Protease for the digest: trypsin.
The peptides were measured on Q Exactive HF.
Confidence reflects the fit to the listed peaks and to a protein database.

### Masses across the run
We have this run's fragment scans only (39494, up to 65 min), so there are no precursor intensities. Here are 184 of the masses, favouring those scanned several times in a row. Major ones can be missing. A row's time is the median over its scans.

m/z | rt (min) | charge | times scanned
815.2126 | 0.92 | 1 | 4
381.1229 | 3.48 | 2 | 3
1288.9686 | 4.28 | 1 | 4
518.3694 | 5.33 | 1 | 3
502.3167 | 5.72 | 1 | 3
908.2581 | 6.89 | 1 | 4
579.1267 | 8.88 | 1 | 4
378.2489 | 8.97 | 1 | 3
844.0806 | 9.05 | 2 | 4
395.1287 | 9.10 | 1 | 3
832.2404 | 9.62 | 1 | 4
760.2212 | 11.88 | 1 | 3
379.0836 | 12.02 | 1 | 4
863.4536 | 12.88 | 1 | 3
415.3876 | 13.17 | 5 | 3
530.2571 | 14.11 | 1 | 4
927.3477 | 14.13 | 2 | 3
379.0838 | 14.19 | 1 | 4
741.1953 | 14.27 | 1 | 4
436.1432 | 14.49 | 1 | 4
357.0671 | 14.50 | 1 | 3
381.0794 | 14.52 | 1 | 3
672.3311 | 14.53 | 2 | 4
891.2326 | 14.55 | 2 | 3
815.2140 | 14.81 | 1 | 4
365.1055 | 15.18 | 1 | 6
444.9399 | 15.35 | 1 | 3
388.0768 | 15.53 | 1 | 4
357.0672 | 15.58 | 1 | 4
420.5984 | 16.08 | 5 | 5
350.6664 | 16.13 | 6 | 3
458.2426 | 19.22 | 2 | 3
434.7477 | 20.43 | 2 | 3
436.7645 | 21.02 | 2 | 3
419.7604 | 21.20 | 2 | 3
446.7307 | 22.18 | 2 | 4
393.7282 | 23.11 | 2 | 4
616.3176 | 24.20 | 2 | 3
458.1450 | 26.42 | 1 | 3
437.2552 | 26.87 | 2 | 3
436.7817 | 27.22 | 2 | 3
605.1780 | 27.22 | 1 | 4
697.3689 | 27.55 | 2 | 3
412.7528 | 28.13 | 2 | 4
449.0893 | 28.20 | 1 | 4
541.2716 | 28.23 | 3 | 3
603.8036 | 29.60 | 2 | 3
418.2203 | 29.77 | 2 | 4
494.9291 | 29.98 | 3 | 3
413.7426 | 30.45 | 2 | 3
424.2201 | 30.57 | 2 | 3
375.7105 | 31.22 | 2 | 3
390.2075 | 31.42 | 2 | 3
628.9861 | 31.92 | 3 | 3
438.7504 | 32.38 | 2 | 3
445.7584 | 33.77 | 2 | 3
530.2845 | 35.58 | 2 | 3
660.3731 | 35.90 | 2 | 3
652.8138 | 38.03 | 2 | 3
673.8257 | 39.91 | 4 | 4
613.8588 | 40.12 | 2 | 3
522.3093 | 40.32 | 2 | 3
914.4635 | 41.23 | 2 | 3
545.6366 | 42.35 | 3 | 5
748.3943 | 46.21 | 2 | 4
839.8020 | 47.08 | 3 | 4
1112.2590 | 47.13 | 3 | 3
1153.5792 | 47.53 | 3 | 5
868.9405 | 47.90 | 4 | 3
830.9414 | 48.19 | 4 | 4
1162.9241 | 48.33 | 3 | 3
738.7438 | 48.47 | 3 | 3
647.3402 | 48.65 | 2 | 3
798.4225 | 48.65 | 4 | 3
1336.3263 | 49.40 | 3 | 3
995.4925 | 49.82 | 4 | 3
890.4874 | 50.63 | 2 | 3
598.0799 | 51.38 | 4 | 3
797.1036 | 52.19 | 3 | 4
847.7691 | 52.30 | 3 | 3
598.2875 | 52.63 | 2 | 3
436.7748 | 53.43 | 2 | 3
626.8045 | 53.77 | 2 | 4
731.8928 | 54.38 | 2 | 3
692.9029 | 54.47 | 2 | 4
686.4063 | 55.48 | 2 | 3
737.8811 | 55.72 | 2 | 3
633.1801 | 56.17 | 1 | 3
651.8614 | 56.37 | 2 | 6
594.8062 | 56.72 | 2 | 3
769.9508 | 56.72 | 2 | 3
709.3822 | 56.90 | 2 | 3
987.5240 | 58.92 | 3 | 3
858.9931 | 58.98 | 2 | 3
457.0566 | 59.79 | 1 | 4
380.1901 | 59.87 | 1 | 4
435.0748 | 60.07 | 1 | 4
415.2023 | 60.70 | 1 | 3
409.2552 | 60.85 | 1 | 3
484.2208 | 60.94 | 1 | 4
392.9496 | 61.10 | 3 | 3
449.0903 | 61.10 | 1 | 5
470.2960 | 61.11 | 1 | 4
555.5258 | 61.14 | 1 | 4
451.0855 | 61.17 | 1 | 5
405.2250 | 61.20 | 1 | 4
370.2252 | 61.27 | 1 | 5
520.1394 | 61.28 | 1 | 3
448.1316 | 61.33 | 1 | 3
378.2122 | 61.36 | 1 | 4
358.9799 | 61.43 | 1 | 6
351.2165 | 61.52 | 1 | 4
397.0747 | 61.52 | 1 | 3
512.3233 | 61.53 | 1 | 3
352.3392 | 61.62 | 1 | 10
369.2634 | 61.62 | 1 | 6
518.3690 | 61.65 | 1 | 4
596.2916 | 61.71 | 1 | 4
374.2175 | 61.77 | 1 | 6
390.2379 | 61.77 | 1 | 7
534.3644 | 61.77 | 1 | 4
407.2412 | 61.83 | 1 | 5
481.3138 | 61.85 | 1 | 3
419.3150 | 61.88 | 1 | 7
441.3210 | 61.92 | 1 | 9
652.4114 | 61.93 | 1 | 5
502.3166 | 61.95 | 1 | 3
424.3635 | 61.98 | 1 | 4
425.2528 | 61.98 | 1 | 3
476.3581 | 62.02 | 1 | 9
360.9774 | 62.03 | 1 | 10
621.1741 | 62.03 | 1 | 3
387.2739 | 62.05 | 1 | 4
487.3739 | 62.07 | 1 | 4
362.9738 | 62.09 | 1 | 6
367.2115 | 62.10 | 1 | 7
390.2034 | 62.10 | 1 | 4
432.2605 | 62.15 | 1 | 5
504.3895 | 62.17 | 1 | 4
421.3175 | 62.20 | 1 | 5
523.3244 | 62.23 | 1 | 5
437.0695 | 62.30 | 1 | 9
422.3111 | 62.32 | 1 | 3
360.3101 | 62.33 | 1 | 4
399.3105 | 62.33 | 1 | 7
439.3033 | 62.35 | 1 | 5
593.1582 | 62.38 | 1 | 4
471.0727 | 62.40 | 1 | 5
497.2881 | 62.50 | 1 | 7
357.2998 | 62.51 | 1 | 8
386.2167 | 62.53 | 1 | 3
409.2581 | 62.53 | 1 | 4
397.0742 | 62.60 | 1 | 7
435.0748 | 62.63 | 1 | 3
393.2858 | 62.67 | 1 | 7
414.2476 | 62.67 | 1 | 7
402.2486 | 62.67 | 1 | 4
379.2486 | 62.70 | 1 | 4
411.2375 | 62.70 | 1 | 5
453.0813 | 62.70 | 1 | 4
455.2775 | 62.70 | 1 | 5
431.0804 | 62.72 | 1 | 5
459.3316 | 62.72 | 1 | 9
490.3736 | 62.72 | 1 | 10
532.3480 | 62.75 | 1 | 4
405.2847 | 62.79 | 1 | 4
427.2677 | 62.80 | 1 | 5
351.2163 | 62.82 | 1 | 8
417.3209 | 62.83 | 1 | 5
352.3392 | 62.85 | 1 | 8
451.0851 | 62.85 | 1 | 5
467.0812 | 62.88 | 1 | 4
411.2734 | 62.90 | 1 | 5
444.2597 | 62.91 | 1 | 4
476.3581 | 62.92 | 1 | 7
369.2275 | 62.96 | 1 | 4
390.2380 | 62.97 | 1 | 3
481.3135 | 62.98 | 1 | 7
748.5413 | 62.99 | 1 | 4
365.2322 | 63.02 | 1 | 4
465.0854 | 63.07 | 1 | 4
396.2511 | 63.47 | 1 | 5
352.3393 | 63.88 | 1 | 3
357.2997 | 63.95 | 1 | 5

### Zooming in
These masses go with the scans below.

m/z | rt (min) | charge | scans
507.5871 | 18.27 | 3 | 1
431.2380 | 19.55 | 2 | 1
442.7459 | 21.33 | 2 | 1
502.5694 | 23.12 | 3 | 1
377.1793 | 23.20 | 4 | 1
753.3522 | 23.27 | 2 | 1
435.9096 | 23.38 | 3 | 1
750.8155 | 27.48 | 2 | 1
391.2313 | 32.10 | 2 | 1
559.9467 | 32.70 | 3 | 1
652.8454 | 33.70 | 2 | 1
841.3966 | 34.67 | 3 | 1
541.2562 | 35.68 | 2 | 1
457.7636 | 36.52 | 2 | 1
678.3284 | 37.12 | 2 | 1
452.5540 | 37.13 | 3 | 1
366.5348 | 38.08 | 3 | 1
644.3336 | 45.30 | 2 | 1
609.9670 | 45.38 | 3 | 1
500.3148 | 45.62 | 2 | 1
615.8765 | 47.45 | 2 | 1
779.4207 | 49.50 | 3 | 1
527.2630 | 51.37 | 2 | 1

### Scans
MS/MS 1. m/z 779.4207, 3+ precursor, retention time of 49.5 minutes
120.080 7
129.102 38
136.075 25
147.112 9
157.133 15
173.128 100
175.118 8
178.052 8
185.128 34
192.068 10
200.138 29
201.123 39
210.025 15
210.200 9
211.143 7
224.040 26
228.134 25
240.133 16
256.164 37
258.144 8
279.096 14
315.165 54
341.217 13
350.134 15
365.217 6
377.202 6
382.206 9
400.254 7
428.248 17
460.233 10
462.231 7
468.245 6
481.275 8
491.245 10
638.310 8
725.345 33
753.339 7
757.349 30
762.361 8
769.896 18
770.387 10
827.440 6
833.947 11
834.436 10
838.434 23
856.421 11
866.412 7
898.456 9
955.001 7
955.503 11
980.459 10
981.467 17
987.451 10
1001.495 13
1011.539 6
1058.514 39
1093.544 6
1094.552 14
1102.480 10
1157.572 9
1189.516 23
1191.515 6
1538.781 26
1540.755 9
Suggested sequence: KADIIFLIDGSESIAPKDFEK 0.80
What each peak is:
y1 +K 147.112
y6++ 382.206
y7 +A 834.436
y16++ 898.456
y17++ +I 955.001
y18++ +I 1011.539
b2 +KA 200.138
b3 +D 315.165
b4 +I 428.248
y1-H2O 129.102
y2-H2O 258.144
b16-NH3++ 827.440
a4 400.254
F immonium 120.080
y17++ isotope 955.503

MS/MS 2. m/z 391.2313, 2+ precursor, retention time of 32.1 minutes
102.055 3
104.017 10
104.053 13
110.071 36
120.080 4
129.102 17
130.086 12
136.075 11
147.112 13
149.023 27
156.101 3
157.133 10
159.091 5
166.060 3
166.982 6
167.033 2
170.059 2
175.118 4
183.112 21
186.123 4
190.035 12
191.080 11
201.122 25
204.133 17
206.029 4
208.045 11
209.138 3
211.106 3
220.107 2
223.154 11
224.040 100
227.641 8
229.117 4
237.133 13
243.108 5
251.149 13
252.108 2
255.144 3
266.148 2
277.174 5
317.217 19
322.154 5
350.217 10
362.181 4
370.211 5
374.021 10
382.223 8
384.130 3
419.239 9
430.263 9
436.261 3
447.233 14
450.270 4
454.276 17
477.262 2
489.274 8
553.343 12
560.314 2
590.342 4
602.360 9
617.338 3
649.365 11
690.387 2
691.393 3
Suggested sequence: EVVHIGK 0.99
What each peak is:
y1 +K 147.112
y2 +G 204.133
y3 +I 317.217
y4 +H 454.276
y4++ 227.641
y5 +V 553.343
y5++ 277.174
b2 +EV 229.117
y1-H2O 129.102
y1-NH3 130.086
y2-H2O 186.123
y4-H2O 436.261
b2-H2O 211.106
b4-H2O 447.233
b5-H2O 560.314
b6-H2O 617.338
a1 102.055
a2 201.122
precursor-H2O++ 382.223
int(VHI) 350.217
H immonium 110.071

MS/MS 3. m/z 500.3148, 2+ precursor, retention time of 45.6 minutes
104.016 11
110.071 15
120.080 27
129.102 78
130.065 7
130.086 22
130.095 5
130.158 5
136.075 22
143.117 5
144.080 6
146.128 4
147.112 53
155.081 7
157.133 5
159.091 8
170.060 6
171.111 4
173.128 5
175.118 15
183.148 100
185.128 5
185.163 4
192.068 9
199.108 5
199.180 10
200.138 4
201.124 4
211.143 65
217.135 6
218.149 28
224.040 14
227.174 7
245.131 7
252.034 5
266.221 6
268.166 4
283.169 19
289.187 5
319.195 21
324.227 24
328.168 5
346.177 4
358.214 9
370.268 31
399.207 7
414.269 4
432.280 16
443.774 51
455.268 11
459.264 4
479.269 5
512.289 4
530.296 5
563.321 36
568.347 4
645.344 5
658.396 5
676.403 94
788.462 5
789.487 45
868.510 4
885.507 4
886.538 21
Suggested sequence: IPIIMLTAK 0.75; or LPIIMLTAK 0.25
What each peak is under the best match:
y1 +K 147.112
y2 +A 218.149
y3 +T 319.195
y4 +L 432.280
y5 +M 563.321
y6 +I 676.403
y7 +I 789.487
y8 +P 886.538
y8++ 443.774
b2 +IP 211.143
b3 +I 324.227
b5 +IM 568.347
y1-H2O 129.102
y1-NH3 130.086
y2-H2O 200.138
y2-NH3 201.124
y4-H2O 414.269
y6-H2O 658.396
a2 183.148
int(II-CO) 199.180
int(IM-CO) 217.135
int(II) 227.174
int(IM) 245.131
int(MLT-H2O) 328.168
int(MLT) 346.177
int(IIM) 358.214
int(PIIM) 455.268
int(IMLT) 459.264

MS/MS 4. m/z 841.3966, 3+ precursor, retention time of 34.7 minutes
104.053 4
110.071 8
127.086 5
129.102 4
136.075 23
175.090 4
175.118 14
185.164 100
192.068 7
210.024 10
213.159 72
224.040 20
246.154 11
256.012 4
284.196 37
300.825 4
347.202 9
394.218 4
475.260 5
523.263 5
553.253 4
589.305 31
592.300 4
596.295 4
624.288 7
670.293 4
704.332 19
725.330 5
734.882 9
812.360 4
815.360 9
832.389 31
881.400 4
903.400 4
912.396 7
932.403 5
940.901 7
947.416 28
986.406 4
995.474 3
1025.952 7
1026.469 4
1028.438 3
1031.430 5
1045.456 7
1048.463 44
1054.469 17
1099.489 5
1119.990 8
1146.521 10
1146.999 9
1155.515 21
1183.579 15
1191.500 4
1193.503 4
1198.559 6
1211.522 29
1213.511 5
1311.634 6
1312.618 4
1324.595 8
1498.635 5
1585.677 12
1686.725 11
Suggested sequence: LVAMGGIGHTSC[+71.0371]LYTDQDNQTAR 0.90
What each peak is:
y1 +R 175.118
y2 +A 246.154
y3 +T 347.202
y4 +Q 475.260
y5 +N 589.305
y6 +D 704.332
y7 +Q 832.389
y8 +D 947.416
y9 +T 1048.463
y10 +Y 1211.522
y11 +L 1324.595
y12 +C[+71.0371] 1498.635
y13 +S 1585.677
y14 +T 1686.725
y15++ +H 912.396
y16++ +G 940.901
y18++ +GI 1025.952
y19++ +G 1054.469
y20++ +M 1119.990
y21++ +A 1155.515
b2 +LV 213.159
b3 +A 284.196
b12 1198.559
b13 +L 1311.634
y7-NH3 815.360
y9-NH3 1031.430
y10-H2O 1193.503
y15-H2O++ 903.400
y16-NH3++ 932.403
y19-H2O++ 1045.456
y21-H2O++ 1146.521
y21-NH3++ 1146.999
a2 185.164
M immonium 104.053
H immonium 110.071
Y immonium 136.075

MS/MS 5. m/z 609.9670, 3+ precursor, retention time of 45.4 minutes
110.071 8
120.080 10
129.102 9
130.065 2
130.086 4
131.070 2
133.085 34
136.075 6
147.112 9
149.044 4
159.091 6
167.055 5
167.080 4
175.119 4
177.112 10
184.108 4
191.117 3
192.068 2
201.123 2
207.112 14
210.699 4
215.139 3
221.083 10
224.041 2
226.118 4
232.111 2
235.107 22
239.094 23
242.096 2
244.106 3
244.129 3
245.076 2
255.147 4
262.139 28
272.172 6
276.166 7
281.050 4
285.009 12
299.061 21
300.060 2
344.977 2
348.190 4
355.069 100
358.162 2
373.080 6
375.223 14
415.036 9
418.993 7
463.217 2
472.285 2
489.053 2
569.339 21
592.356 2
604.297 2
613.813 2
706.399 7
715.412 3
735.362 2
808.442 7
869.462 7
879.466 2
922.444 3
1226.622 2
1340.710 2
Suggested sequence: QMVGWDEIYHPSLPR 0.99
What each peak is:
y1 +R 175.119
y2 +P 272.172
y4 +SL 472.285
y5 +P 569.339
y6 +H 706.399
y7 +Y 869.462
y10 +DEI 1226.622
y10++ 613.813
y12++ +GW 735.362
y2-NH3 255.147
y5-H2O++ 276.166
b2-H2O 242.096
a2 232.111
H immonium 110.071
Y immonium 136.075
W immonium 159.091

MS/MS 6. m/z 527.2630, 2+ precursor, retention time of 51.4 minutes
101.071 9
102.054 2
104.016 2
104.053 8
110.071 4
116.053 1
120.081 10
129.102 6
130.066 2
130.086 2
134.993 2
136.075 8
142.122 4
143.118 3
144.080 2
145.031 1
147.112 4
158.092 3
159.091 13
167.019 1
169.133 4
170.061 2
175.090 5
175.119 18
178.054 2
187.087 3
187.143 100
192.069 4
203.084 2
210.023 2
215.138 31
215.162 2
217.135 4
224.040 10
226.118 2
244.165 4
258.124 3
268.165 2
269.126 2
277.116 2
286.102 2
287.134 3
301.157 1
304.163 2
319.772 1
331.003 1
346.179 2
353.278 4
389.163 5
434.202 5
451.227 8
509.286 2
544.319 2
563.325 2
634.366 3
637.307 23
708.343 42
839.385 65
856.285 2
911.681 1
Suggested sequence: TLMAWFER 0.99
What each peak is:
y1 +R 175.119
y2 +E 304.163
y3 +F 451.227
y4 +W 637.307
y5 +A 708.343
y6 +M 839.385
b2 +TL 215.138
b3 +M 346.179
y1-NH3 158.092
y2-NH3 287.134
y3-NH3 434.202
a2 187.143
int(MA-CO) 175.090
int(MA) 203.084
int(AW) 258.124
int(FE) 277.116
int(MAW) 389.163
E immonium 102.054
M immonium 104.053
F immonium 120.081
W immonium 159.091

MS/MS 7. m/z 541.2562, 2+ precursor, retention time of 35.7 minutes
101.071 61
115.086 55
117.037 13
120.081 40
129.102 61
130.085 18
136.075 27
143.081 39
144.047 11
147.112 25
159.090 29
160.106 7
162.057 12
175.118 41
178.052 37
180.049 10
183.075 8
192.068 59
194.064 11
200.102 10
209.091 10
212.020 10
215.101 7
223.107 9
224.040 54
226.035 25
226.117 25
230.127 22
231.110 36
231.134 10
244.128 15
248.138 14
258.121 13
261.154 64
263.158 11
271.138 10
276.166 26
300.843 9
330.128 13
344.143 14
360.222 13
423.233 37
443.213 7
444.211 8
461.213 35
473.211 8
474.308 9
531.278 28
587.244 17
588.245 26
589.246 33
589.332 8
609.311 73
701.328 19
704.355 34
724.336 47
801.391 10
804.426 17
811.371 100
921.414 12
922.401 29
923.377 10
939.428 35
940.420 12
Suggested sequence: AAQSDWFTR 0.99
What each peak is:
y1 +R 175.118
y2 +T 276.166
y3 +F 423.233
y4 +W 609.311
y5 +D 724.336
y6 +S 811.371
y7 +Q 939.428
b2 +AA 143.081
b3 +Q 271.138
y7-H2O 921.414
y7-NH3 922.401
y7-H2O++ 461.213
a2 115.086
Q immonium 101.071
F immonium 120.081
W immonium 159.090

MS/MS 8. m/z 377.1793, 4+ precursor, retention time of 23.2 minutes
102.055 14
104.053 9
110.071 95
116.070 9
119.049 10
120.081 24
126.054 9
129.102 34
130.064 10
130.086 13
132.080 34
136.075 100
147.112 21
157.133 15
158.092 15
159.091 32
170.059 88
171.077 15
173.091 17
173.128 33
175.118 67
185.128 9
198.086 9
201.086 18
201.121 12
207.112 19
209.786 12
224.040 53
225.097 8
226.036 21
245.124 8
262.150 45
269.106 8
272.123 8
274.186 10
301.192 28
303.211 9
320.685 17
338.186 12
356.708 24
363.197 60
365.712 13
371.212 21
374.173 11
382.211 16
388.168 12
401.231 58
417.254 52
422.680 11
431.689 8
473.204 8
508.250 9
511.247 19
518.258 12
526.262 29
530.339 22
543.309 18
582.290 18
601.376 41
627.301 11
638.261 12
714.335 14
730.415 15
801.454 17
Suggested sequence: WMHSLHSTYTSR 0.99
What each peak is:
y1 +R 175.118
y2 +S 262.150
y3 +T 363.197
y4 +Y 526.262
y5 +T 627.301
y6 +S 714.335
y1-NH3 158.092
y2-NH3 245.124
y4-H2O 508.250
M immonium 104.053
H immonium 110.071
Y immonium 136.075
W immonium 159.091
Probably co-isolated: QSIAEAINKR, charge 3, m/z 377.22; its peaks: y2 303.211, y3 417.254, y4 530.339, y5 601.376, y6 730.415, y7 801.454

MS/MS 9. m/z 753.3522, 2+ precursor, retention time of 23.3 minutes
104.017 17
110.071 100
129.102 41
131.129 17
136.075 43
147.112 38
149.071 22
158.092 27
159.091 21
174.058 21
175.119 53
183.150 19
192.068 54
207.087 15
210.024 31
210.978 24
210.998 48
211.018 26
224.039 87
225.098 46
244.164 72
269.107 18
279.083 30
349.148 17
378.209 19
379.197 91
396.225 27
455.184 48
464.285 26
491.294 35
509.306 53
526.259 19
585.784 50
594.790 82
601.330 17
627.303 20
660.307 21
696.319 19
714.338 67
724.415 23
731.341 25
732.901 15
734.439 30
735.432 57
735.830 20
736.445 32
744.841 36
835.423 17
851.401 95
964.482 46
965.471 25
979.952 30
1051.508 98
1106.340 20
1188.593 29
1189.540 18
The same neutral mass as scan 8, in a different charge state and at about the same time. The peaks in common include scan 8's y1, y4, y5 and y6.
Suggested sequence: WMHSLHSTYTSR 0.99
What each peak is:
y1 +R 175.119
y4 +YTS 526.259
y5 +T 627.303
y6 +S 714.338
y7 +H 851.401
y8 +L 964.482
y9 +S 1051.508
y10++ +H 594.790
y11++ +M 660.307
b3 +WMH 455.184
y1-NH3 158.092
y6-H2O 696.319
y10-H2O++ 585.784
precursor-NH3++ 744.841
int(HS-H2O) 207.087
int(HS) 225.098
int(MH) 269.107
H immonium 110.071
Y immonium 136.075
W immonium 159.091

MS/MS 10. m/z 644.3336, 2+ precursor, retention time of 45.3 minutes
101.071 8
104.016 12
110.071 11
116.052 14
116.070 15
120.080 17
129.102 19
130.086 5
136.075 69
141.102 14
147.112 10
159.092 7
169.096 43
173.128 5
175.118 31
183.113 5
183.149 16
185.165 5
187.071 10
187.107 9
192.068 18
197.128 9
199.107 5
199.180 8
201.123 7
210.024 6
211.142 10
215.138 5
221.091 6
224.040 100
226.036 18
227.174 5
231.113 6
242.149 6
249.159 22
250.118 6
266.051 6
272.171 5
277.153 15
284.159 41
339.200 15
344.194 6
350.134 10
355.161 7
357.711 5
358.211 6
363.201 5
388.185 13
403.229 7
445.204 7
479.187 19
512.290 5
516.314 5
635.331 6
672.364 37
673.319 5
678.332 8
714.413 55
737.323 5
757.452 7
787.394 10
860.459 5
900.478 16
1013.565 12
Suggested sequence: (pyro)-QLYGEPTIVER 0.99
What each peak is:
y1 +R 175.118
y3 +VE 403.229
y4 +I 516.314
y6 +PT 714.413
y6++ 357.711
y8 +GE 900.478
b3 +(pyro)-QLY 388.185
b4 +G 445.204
a2 197.128
precursor-H2O++ 635.331
int(YGE) 350.134
Q immonium 101.071
Y immonium 136.075

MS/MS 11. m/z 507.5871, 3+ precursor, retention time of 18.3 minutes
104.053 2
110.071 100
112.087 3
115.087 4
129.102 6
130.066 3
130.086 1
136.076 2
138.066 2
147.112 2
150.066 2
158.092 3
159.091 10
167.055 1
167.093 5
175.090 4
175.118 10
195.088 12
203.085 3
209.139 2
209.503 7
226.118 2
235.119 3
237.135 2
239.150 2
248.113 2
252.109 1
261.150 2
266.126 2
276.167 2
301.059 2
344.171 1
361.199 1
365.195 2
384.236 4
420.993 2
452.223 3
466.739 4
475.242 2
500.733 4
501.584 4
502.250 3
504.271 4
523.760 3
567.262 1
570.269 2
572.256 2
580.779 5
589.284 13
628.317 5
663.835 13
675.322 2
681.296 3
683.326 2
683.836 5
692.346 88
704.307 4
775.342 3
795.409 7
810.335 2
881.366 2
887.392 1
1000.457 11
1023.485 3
Suggested sequence: HGAVRPQADNNWR 0.99
What each peak is:
y1 +R 175.118
y2 +W 361.199
y3 +N 475.242
y4 +N 589.284
y5 +D 704.307
y6 +A 775.342
y8 +PQ 1000.457
y8++ 500.733
y10++ +VR 628.317
y11++ +A 663.835
y12++ +G 692.346
b2 +HG 195.088
b3 +A 266.126
b4 +V 365.195
b5++ +R 261.150
b9++ 466.739
b10++ +N 523.760
b11++ +N 580.779
y1-NH3 158.092
y2-NH3 344.171
y4-NH3 572.256
y9-NH3++ 570.269
y12-NH3++ 683.836
b3-H2O 248.113
b5-NH3 504.271
a2 167.093
precursor-H2O+++ 501.584
int(PQ) 226.118
int(GAVR) 384.236
H immonium 110.071
R-NH3 immonium 112.087
W immonium 159.091

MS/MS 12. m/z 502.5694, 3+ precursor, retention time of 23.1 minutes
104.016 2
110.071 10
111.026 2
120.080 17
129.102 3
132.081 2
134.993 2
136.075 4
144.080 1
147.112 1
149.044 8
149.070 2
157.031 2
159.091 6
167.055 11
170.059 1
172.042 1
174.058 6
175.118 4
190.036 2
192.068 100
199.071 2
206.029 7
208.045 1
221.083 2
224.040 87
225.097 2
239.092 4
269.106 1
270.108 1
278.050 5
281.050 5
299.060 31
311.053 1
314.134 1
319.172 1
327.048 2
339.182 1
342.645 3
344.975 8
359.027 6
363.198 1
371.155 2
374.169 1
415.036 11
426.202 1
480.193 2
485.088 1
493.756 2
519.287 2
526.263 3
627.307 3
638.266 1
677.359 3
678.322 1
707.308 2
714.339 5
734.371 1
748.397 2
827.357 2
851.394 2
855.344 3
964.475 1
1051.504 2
The same neutral mass as scan 8, at another charge and at about the same time. Recurring here: scan 8's y1, y3, y4, y5 and y6.
Suggested sequence: WMHSLHSTYTSR 0.90
What each peak is:
y1 +R 175.118
y3 +TS 363.198
y4 +Y 526.263
y5 +T 627.307
y6 +S 714.339
y7 +H 851.394
y7++ 426.202
y8 +L 964.475
y9 +S 1051.504
H immonium 110.071
Y immonium 136.075
W immonium 159.091

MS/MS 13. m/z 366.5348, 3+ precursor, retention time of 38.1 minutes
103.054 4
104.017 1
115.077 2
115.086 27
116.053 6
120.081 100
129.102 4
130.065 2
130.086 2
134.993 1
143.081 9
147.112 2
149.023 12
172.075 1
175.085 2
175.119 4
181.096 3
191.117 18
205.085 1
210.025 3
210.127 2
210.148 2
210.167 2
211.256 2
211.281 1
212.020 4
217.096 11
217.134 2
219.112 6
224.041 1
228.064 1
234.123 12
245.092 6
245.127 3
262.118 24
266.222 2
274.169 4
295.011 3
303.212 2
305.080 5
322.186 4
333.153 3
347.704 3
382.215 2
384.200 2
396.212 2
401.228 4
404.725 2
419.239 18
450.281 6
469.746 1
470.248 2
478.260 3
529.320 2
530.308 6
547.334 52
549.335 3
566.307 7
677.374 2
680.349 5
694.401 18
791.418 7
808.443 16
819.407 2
Suggested sequence: AAFNFPFRK 0.99
What each peak is:
y1 +K 147.112
y2 +R 303.212
y3 +F 450.281
y4 +P 547.334
y4++ 274.169
y5 +F 694.401
y5++ 347.704
y6 +N 808.443
y6++ 404.725
y7++ +F 478.260
b2 +AA 143.081
y1-H2O 129.102
y1-NH3 130.086
y3-NH3++ 217.134
y4-H2O 529.320
y4-NH3 530.308
y5-NH3 677.374
y6-NH3 791.418
y6-NH3++ 396.212
y7-NH3++ 469.746
a2 115.086
int(AF-CO) 191.117
int(AF) 219.112
int(FN-CO) 234.123
int(FP) 245.127
int(FN) 262.118
int(AFN) 333.153
int(PFR) 401.228
F immonium 120.081

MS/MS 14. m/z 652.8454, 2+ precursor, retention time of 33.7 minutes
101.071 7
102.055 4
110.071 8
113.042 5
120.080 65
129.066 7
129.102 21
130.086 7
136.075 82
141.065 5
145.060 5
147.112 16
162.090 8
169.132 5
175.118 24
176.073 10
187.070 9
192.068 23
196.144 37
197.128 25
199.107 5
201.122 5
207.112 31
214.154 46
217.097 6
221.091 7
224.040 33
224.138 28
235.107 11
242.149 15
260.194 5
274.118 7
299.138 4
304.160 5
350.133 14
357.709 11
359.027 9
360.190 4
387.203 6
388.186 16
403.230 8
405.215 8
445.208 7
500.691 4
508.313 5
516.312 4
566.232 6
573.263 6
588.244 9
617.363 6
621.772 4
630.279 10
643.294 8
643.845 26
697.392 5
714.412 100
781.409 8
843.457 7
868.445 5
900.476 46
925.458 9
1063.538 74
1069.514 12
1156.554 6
Against scan 10, this peptide measures about 17.02 Da heavier. The peaks in common include scan 10's y1, y3, y4, y6, y6++ and y8. Moved by the same mass: scan 10's b3 to 405.215.
Suggested sequence: QLYGEPTIVER 0.99
What each peak is:
y1 +R 175.118
y2 +E 304.160
y3 +V 403.230
y4 +I 516.312
y5 +T 617.363
y6 +P 714.412
y6++ 357.709
y7 +E 843.457
y8 +G 900.476
y9 +Y 1063.538
b2 +QL 242.149
b3 +Y 405.215
y6-NH3 697.392
b2-H2O 224.138
b3-H2O 387.203
b3-NH3 388.186
b4-NH3 445.208
b5-H2O 573.263
a1 101.071
a2 214.154
precursor-H2O++ 643.845
int(GE) 187.070
int(PT) 199.107
int(YG) 221.091
int(YGE) 350.133
E immonium 102.055
Y immonium 136.075

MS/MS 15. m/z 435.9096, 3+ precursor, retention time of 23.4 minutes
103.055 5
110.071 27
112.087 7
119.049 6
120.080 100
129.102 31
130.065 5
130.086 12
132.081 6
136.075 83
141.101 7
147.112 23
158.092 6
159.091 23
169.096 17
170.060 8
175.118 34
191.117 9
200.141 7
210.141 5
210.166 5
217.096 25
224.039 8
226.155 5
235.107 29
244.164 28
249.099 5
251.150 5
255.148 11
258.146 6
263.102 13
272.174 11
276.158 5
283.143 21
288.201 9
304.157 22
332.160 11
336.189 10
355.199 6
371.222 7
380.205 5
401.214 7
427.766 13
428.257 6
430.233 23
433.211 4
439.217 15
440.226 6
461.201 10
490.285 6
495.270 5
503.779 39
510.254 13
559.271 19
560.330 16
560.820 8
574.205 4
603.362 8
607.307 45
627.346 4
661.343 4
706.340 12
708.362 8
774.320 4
Suggested sequence: WLHQLARPER 0.85
What each peak is:
y1 +R 175.118
y2 +E 304.157
y3 +P 401.214
y6++ +LAR 371.222
y8++ +HQ 503.779
y8+++ 336.189
y9++ +L 560.330
b4++ 283.143
y1-NH3 158.092
y8-NH3++ 495.270
b5-NH3 661.343
a2 272.174
precursor-NH3+++ 430.233
H immonium 110.071
R-NH3 immonium 112.087
W immonium 159.091

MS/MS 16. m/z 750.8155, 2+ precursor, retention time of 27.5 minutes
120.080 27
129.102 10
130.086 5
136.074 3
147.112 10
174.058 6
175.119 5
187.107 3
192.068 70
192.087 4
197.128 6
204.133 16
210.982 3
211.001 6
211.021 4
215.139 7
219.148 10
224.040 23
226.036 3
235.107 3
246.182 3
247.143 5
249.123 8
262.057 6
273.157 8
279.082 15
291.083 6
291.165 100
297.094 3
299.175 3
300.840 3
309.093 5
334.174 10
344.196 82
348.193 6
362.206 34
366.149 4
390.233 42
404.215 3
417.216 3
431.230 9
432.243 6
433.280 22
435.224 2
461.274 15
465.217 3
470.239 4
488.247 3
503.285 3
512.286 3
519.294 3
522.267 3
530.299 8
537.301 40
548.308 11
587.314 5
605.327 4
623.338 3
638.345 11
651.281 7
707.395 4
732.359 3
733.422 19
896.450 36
Suggested sequence: unknown

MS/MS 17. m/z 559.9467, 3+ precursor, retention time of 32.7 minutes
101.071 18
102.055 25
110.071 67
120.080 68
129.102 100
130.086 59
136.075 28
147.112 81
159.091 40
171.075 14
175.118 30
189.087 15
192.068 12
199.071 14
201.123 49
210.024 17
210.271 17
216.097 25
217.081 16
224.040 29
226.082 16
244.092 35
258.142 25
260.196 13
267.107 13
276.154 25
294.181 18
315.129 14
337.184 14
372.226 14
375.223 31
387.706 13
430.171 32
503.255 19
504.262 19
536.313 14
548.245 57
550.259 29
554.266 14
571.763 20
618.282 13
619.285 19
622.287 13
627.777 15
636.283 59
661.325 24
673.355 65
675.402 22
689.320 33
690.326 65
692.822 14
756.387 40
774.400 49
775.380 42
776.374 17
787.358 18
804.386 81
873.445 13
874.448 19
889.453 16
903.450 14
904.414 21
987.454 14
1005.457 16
Suggested sequence: FREDLNETHELFK 0.99
What each peak is:
y1 +K 147.112
y2 +F 294.181
y4 +EL 536.313
y5 +H 673.355
y5++ 337.184
y6 +T 774.400
y6++ 387.706
y7 +E 903.450
b4 548.245
b5 +L 661.325
b6 +N 775.380
b7 +E 904.414
b8 +T 1005.457
b9++ +H 571.763
b10++ +E 636.283
b11++ +L 692.822
y1-H2O 129.102
y1-NH3 130.086
y6-H2O 756.387
b8-H2O 987.454
b10-NH3++ 627.777
precursor-NH3+++ 554.266
int(NE-CO) 216.097
int(NE-H2O) 226.082
int(NE) 244.092
int(HE) 267.107
E immonium 102.055
H immonium 110.071
F immonium 120.080

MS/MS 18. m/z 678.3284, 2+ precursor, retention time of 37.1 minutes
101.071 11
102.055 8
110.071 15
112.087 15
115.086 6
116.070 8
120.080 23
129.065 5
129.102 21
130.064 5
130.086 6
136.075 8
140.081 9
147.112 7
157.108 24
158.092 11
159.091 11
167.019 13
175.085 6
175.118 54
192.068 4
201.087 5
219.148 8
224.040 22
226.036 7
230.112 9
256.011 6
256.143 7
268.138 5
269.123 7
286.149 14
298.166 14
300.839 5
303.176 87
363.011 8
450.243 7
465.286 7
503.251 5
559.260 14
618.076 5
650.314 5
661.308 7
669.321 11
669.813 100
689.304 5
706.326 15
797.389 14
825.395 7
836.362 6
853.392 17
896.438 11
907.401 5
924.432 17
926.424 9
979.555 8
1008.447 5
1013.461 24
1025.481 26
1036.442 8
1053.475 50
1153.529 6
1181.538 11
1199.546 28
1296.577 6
Suggested sequence: RWSEFFAEQR 0.99
What each peak is:
y1 +R 175.118
y2 +Q 303.176
y4 +AE 503.251
y5 +F 650.314
y6 +F 797.389
y7 +E 926.424
y8 +S 1013.461
y9 +W 1199.546
b4 559.260
b5 +F 706.326
b6 +F 853.392
b7 +A 924.432
b8 +E 1053.475
b9 +Q 1181.538
y1-H2O 157.108
y1-NH3 158.092
y2-NH3 286.149
b5-NH3 689.304
b6-NH3 836.362
b7-NH3 907.401
b8-NH3 1036.442
a6 825.395
a7 896.438
a8 1025.481
a9 1153.529
precursor-H2O++ 669.321
precursor-NH3++ 669.813
int(AE) 201.087
Q immonium 101.071
E immonium 102.055
R-NH3 immonium 112.087
F immonium 120.080
W immonium 159.091

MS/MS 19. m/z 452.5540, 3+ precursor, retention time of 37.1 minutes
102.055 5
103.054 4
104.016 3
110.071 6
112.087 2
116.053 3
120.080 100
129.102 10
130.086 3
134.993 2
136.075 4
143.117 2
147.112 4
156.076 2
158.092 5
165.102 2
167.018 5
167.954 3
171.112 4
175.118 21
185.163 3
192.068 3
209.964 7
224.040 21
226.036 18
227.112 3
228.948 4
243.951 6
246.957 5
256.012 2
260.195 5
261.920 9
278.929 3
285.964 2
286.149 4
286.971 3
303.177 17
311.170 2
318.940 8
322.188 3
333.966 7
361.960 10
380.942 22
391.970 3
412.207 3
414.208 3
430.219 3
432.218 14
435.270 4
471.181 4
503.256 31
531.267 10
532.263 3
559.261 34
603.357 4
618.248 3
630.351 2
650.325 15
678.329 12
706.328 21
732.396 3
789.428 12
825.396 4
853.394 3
Same neutral mass as scan 18, at another charge and at about the same time. The peaks in common include that scan's b4, b5, b6, y1, y2, y4 and y5.
Suggested sequence: RWSEFFAEQR 0.99
What each peak is:
y1 +R 175.118
y2 +Q 303.177
y3 +E 432.218
y4 +A 503.256
y5 +F 650.325
b3 +RWS 430.219
b4 +E 559.261
b5 +F 706.328
b6 +F 853.394
y1-NH3 158.092
y2-NH3 286.149
y3-H2O 414.208
b3-H2O 412.207
a4 531.267
a6 825.396
precursor++ 678.329
E immonium 102.055
R-NH3 immonium 112.087
F immonium 120.080

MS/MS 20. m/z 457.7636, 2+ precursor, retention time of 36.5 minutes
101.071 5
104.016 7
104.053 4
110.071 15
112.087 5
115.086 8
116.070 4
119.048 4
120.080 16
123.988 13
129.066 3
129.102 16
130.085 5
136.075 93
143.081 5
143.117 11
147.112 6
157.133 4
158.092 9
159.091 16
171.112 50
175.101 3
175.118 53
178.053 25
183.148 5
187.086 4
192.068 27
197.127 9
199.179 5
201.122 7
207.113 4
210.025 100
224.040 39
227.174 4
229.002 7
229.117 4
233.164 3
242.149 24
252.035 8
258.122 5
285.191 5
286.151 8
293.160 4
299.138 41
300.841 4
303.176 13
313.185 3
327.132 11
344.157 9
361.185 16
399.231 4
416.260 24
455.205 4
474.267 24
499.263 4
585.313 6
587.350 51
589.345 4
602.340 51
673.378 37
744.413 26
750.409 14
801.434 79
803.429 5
Suggested sequence: LGAAWLQR 0.99
What each peak is:
y1 +R 175.118
y2 +Q 303.176
y3 +L 416.260
y4 +W 602.340
y5 +A 673.378
y6 +A 744.413
y7 +G 801.434
b2 +LG 171.112
b3 +A 242.149
b4 +A 313.185
b5 +W 499.263
y1-NH3 158.092
y2-NH3 286.151
y3-NH3 399.231
y4-NH3 585.313
y4-NH3++ 293.160
a2 143.117
a4 285.191
Q immonium 101.071
R-NH3 immonium 112.087
W immonium 159.091

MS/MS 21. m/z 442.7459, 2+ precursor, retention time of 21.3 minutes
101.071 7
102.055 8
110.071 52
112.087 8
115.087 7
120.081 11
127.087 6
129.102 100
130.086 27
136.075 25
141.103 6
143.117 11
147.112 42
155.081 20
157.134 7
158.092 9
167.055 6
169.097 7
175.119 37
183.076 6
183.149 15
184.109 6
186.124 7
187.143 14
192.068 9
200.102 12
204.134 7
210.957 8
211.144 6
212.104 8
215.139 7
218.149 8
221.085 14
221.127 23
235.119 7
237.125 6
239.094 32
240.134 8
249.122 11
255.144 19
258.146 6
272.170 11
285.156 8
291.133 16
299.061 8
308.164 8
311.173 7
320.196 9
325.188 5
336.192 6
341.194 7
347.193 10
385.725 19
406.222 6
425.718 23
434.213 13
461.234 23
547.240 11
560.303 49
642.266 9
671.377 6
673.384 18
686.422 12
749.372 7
Suggested sequence: NPLVNAEK 0.99
What each peak is:
y1 +K 147.112
y3 +AE 347.193
y4 +N 461.234
y5 +V 560.303
y6 +L 673.384
y7++ +P 385.725
b2 +NP 212.104
b3 +L 325.188
y1-H2O 129.102
y1-NH3 130.086
y2-H2O 258.146
b3-NH3 308.164
a2 184.109
int(VNA) 285.156
E immonium 102.055

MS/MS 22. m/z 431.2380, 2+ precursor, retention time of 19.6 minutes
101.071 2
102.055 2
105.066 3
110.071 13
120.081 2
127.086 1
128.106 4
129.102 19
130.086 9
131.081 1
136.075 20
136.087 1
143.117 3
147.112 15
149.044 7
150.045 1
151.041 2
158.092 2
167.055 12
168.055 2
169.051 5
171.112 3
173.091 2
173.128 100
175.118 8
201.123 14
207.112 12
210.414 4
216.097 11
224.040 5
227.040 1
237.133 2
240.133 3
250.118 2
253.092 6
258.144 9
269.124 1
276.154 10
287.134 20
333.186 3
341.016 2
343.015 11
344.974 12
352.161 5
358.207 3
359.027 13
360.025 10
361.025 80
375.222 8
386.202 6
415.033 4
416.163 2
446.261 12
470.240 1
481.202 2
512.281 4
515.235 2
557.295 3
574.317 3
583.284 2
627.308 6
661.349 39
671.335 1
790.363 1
Suggested sequence: SLSQAVEK 0.99
What each peak is:
y1 +K 147.112
y2 +E 276.154
y3 +V 375.222
y4 +A 446.261
y5 +Q 574.317
y6 +S 661.349
b2 +SL 201.123
y1-H2O 129.102
y1-NH3 130.086
y2-H2O 258.144
y5-NH3 557.295
a2 173.128
int(SQA-H2O) 269.124
int(SQA) 287.134
int(SQAV) 386.202
Q immonium 101.071
E immonium 102.055

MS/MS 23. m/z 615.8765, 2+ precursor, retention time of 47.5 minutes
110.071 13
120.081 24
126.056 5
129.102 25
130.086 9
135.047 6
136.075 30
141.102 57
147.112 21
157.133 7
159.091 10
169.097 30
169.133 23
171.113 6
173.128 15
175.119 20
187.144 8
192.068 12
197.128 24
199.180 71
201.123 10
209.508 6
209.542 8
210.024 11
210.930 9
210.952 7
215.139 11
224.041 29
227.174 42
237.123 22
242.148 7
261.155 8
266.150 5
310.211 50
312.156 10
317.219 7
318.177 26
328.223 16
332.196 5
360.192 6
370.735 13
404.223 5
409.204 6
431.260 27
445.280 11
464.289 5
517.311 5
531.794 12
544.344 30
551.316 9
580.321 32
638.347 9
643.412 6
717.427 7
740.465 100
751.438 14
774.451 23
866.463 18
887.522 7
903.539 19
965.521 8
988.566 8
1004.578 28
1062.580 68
Suggested sequence: LLTYPVLLGGGK 0.99
What each peak is:
y1 +K 147.112
y3 +GG 261.155
y4 +G 318.177
y5 +L 431.260
y6 +L 544.344
y7 +V 643.412
y8 +P 740.465
y8++ 370.735
y9 +Y 903.539
y10 +T 1004.578
b2 +LL 227.174
b3 +T 328.223
y1-H2O 129.102
y1-NH3 130.086
b3-H2O 310.211
a2 199.180
int(PV-CO) 169.133
int(LG) 171.113
int(LT-CO) 187.144
int(PV) 197.128
int(LT) 215.139
int(YPV) 360.192
Y immonium 136.075
Probably co-isolated: APPVDISSFGLK, charge 2, m/z 615.84; its peaks: b2 169.097, b3 266.150, y3 317.219, y4 464.289, y5 551.316, y6 638.347, y7 751.438, y8 866.463, y10 1062.580

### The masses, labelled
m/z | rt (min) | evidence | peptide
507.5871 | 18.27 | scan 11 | HGAVRPQADNNWR
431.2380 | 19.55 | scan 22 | SLSQAVEK
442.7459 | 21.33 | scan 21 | NPLVNAEK
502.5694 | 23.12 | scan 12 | WMHSLHSTYTSR
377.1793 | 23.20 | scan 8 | WMHSLHSTYTSR
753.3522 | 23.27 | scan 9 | WMHSLHSTYTSR
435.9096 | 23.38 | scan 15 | WLHQLARPER
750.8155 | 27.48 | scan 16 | unknown
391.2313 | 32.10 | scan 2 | EVVHIGK
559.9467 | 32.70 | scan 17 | FREDLNETHELFK
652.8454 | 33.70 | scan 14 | QLYGEPTIVER
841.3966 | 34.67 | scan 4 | LVAMGGIGHTSC[+71.0371]LYTDQDNQTAR
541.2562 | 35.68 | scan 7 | AAQSDWFTR
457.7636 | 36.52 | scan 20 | LGAAWLQR
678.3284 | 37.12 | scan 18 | RWSEFFAEQR
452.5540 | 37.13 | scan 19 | RWSEFFAEQR
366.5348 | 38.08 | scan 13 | AAFNFPFRK
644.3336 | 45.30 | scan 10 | (pyro)-QLYGEPTIVER
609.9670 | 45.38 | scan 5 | QMVGWDEIYHPSLPR
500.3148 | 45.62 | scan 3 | IPIIMLTAK (I or L uncertain)
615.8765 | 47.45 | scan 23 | LLTYPVLLGGGK
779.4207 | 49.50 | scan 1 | KADIIFLIDGSESIAPKDFEK (uncertain)
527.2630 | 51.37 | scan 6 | TLMAWFER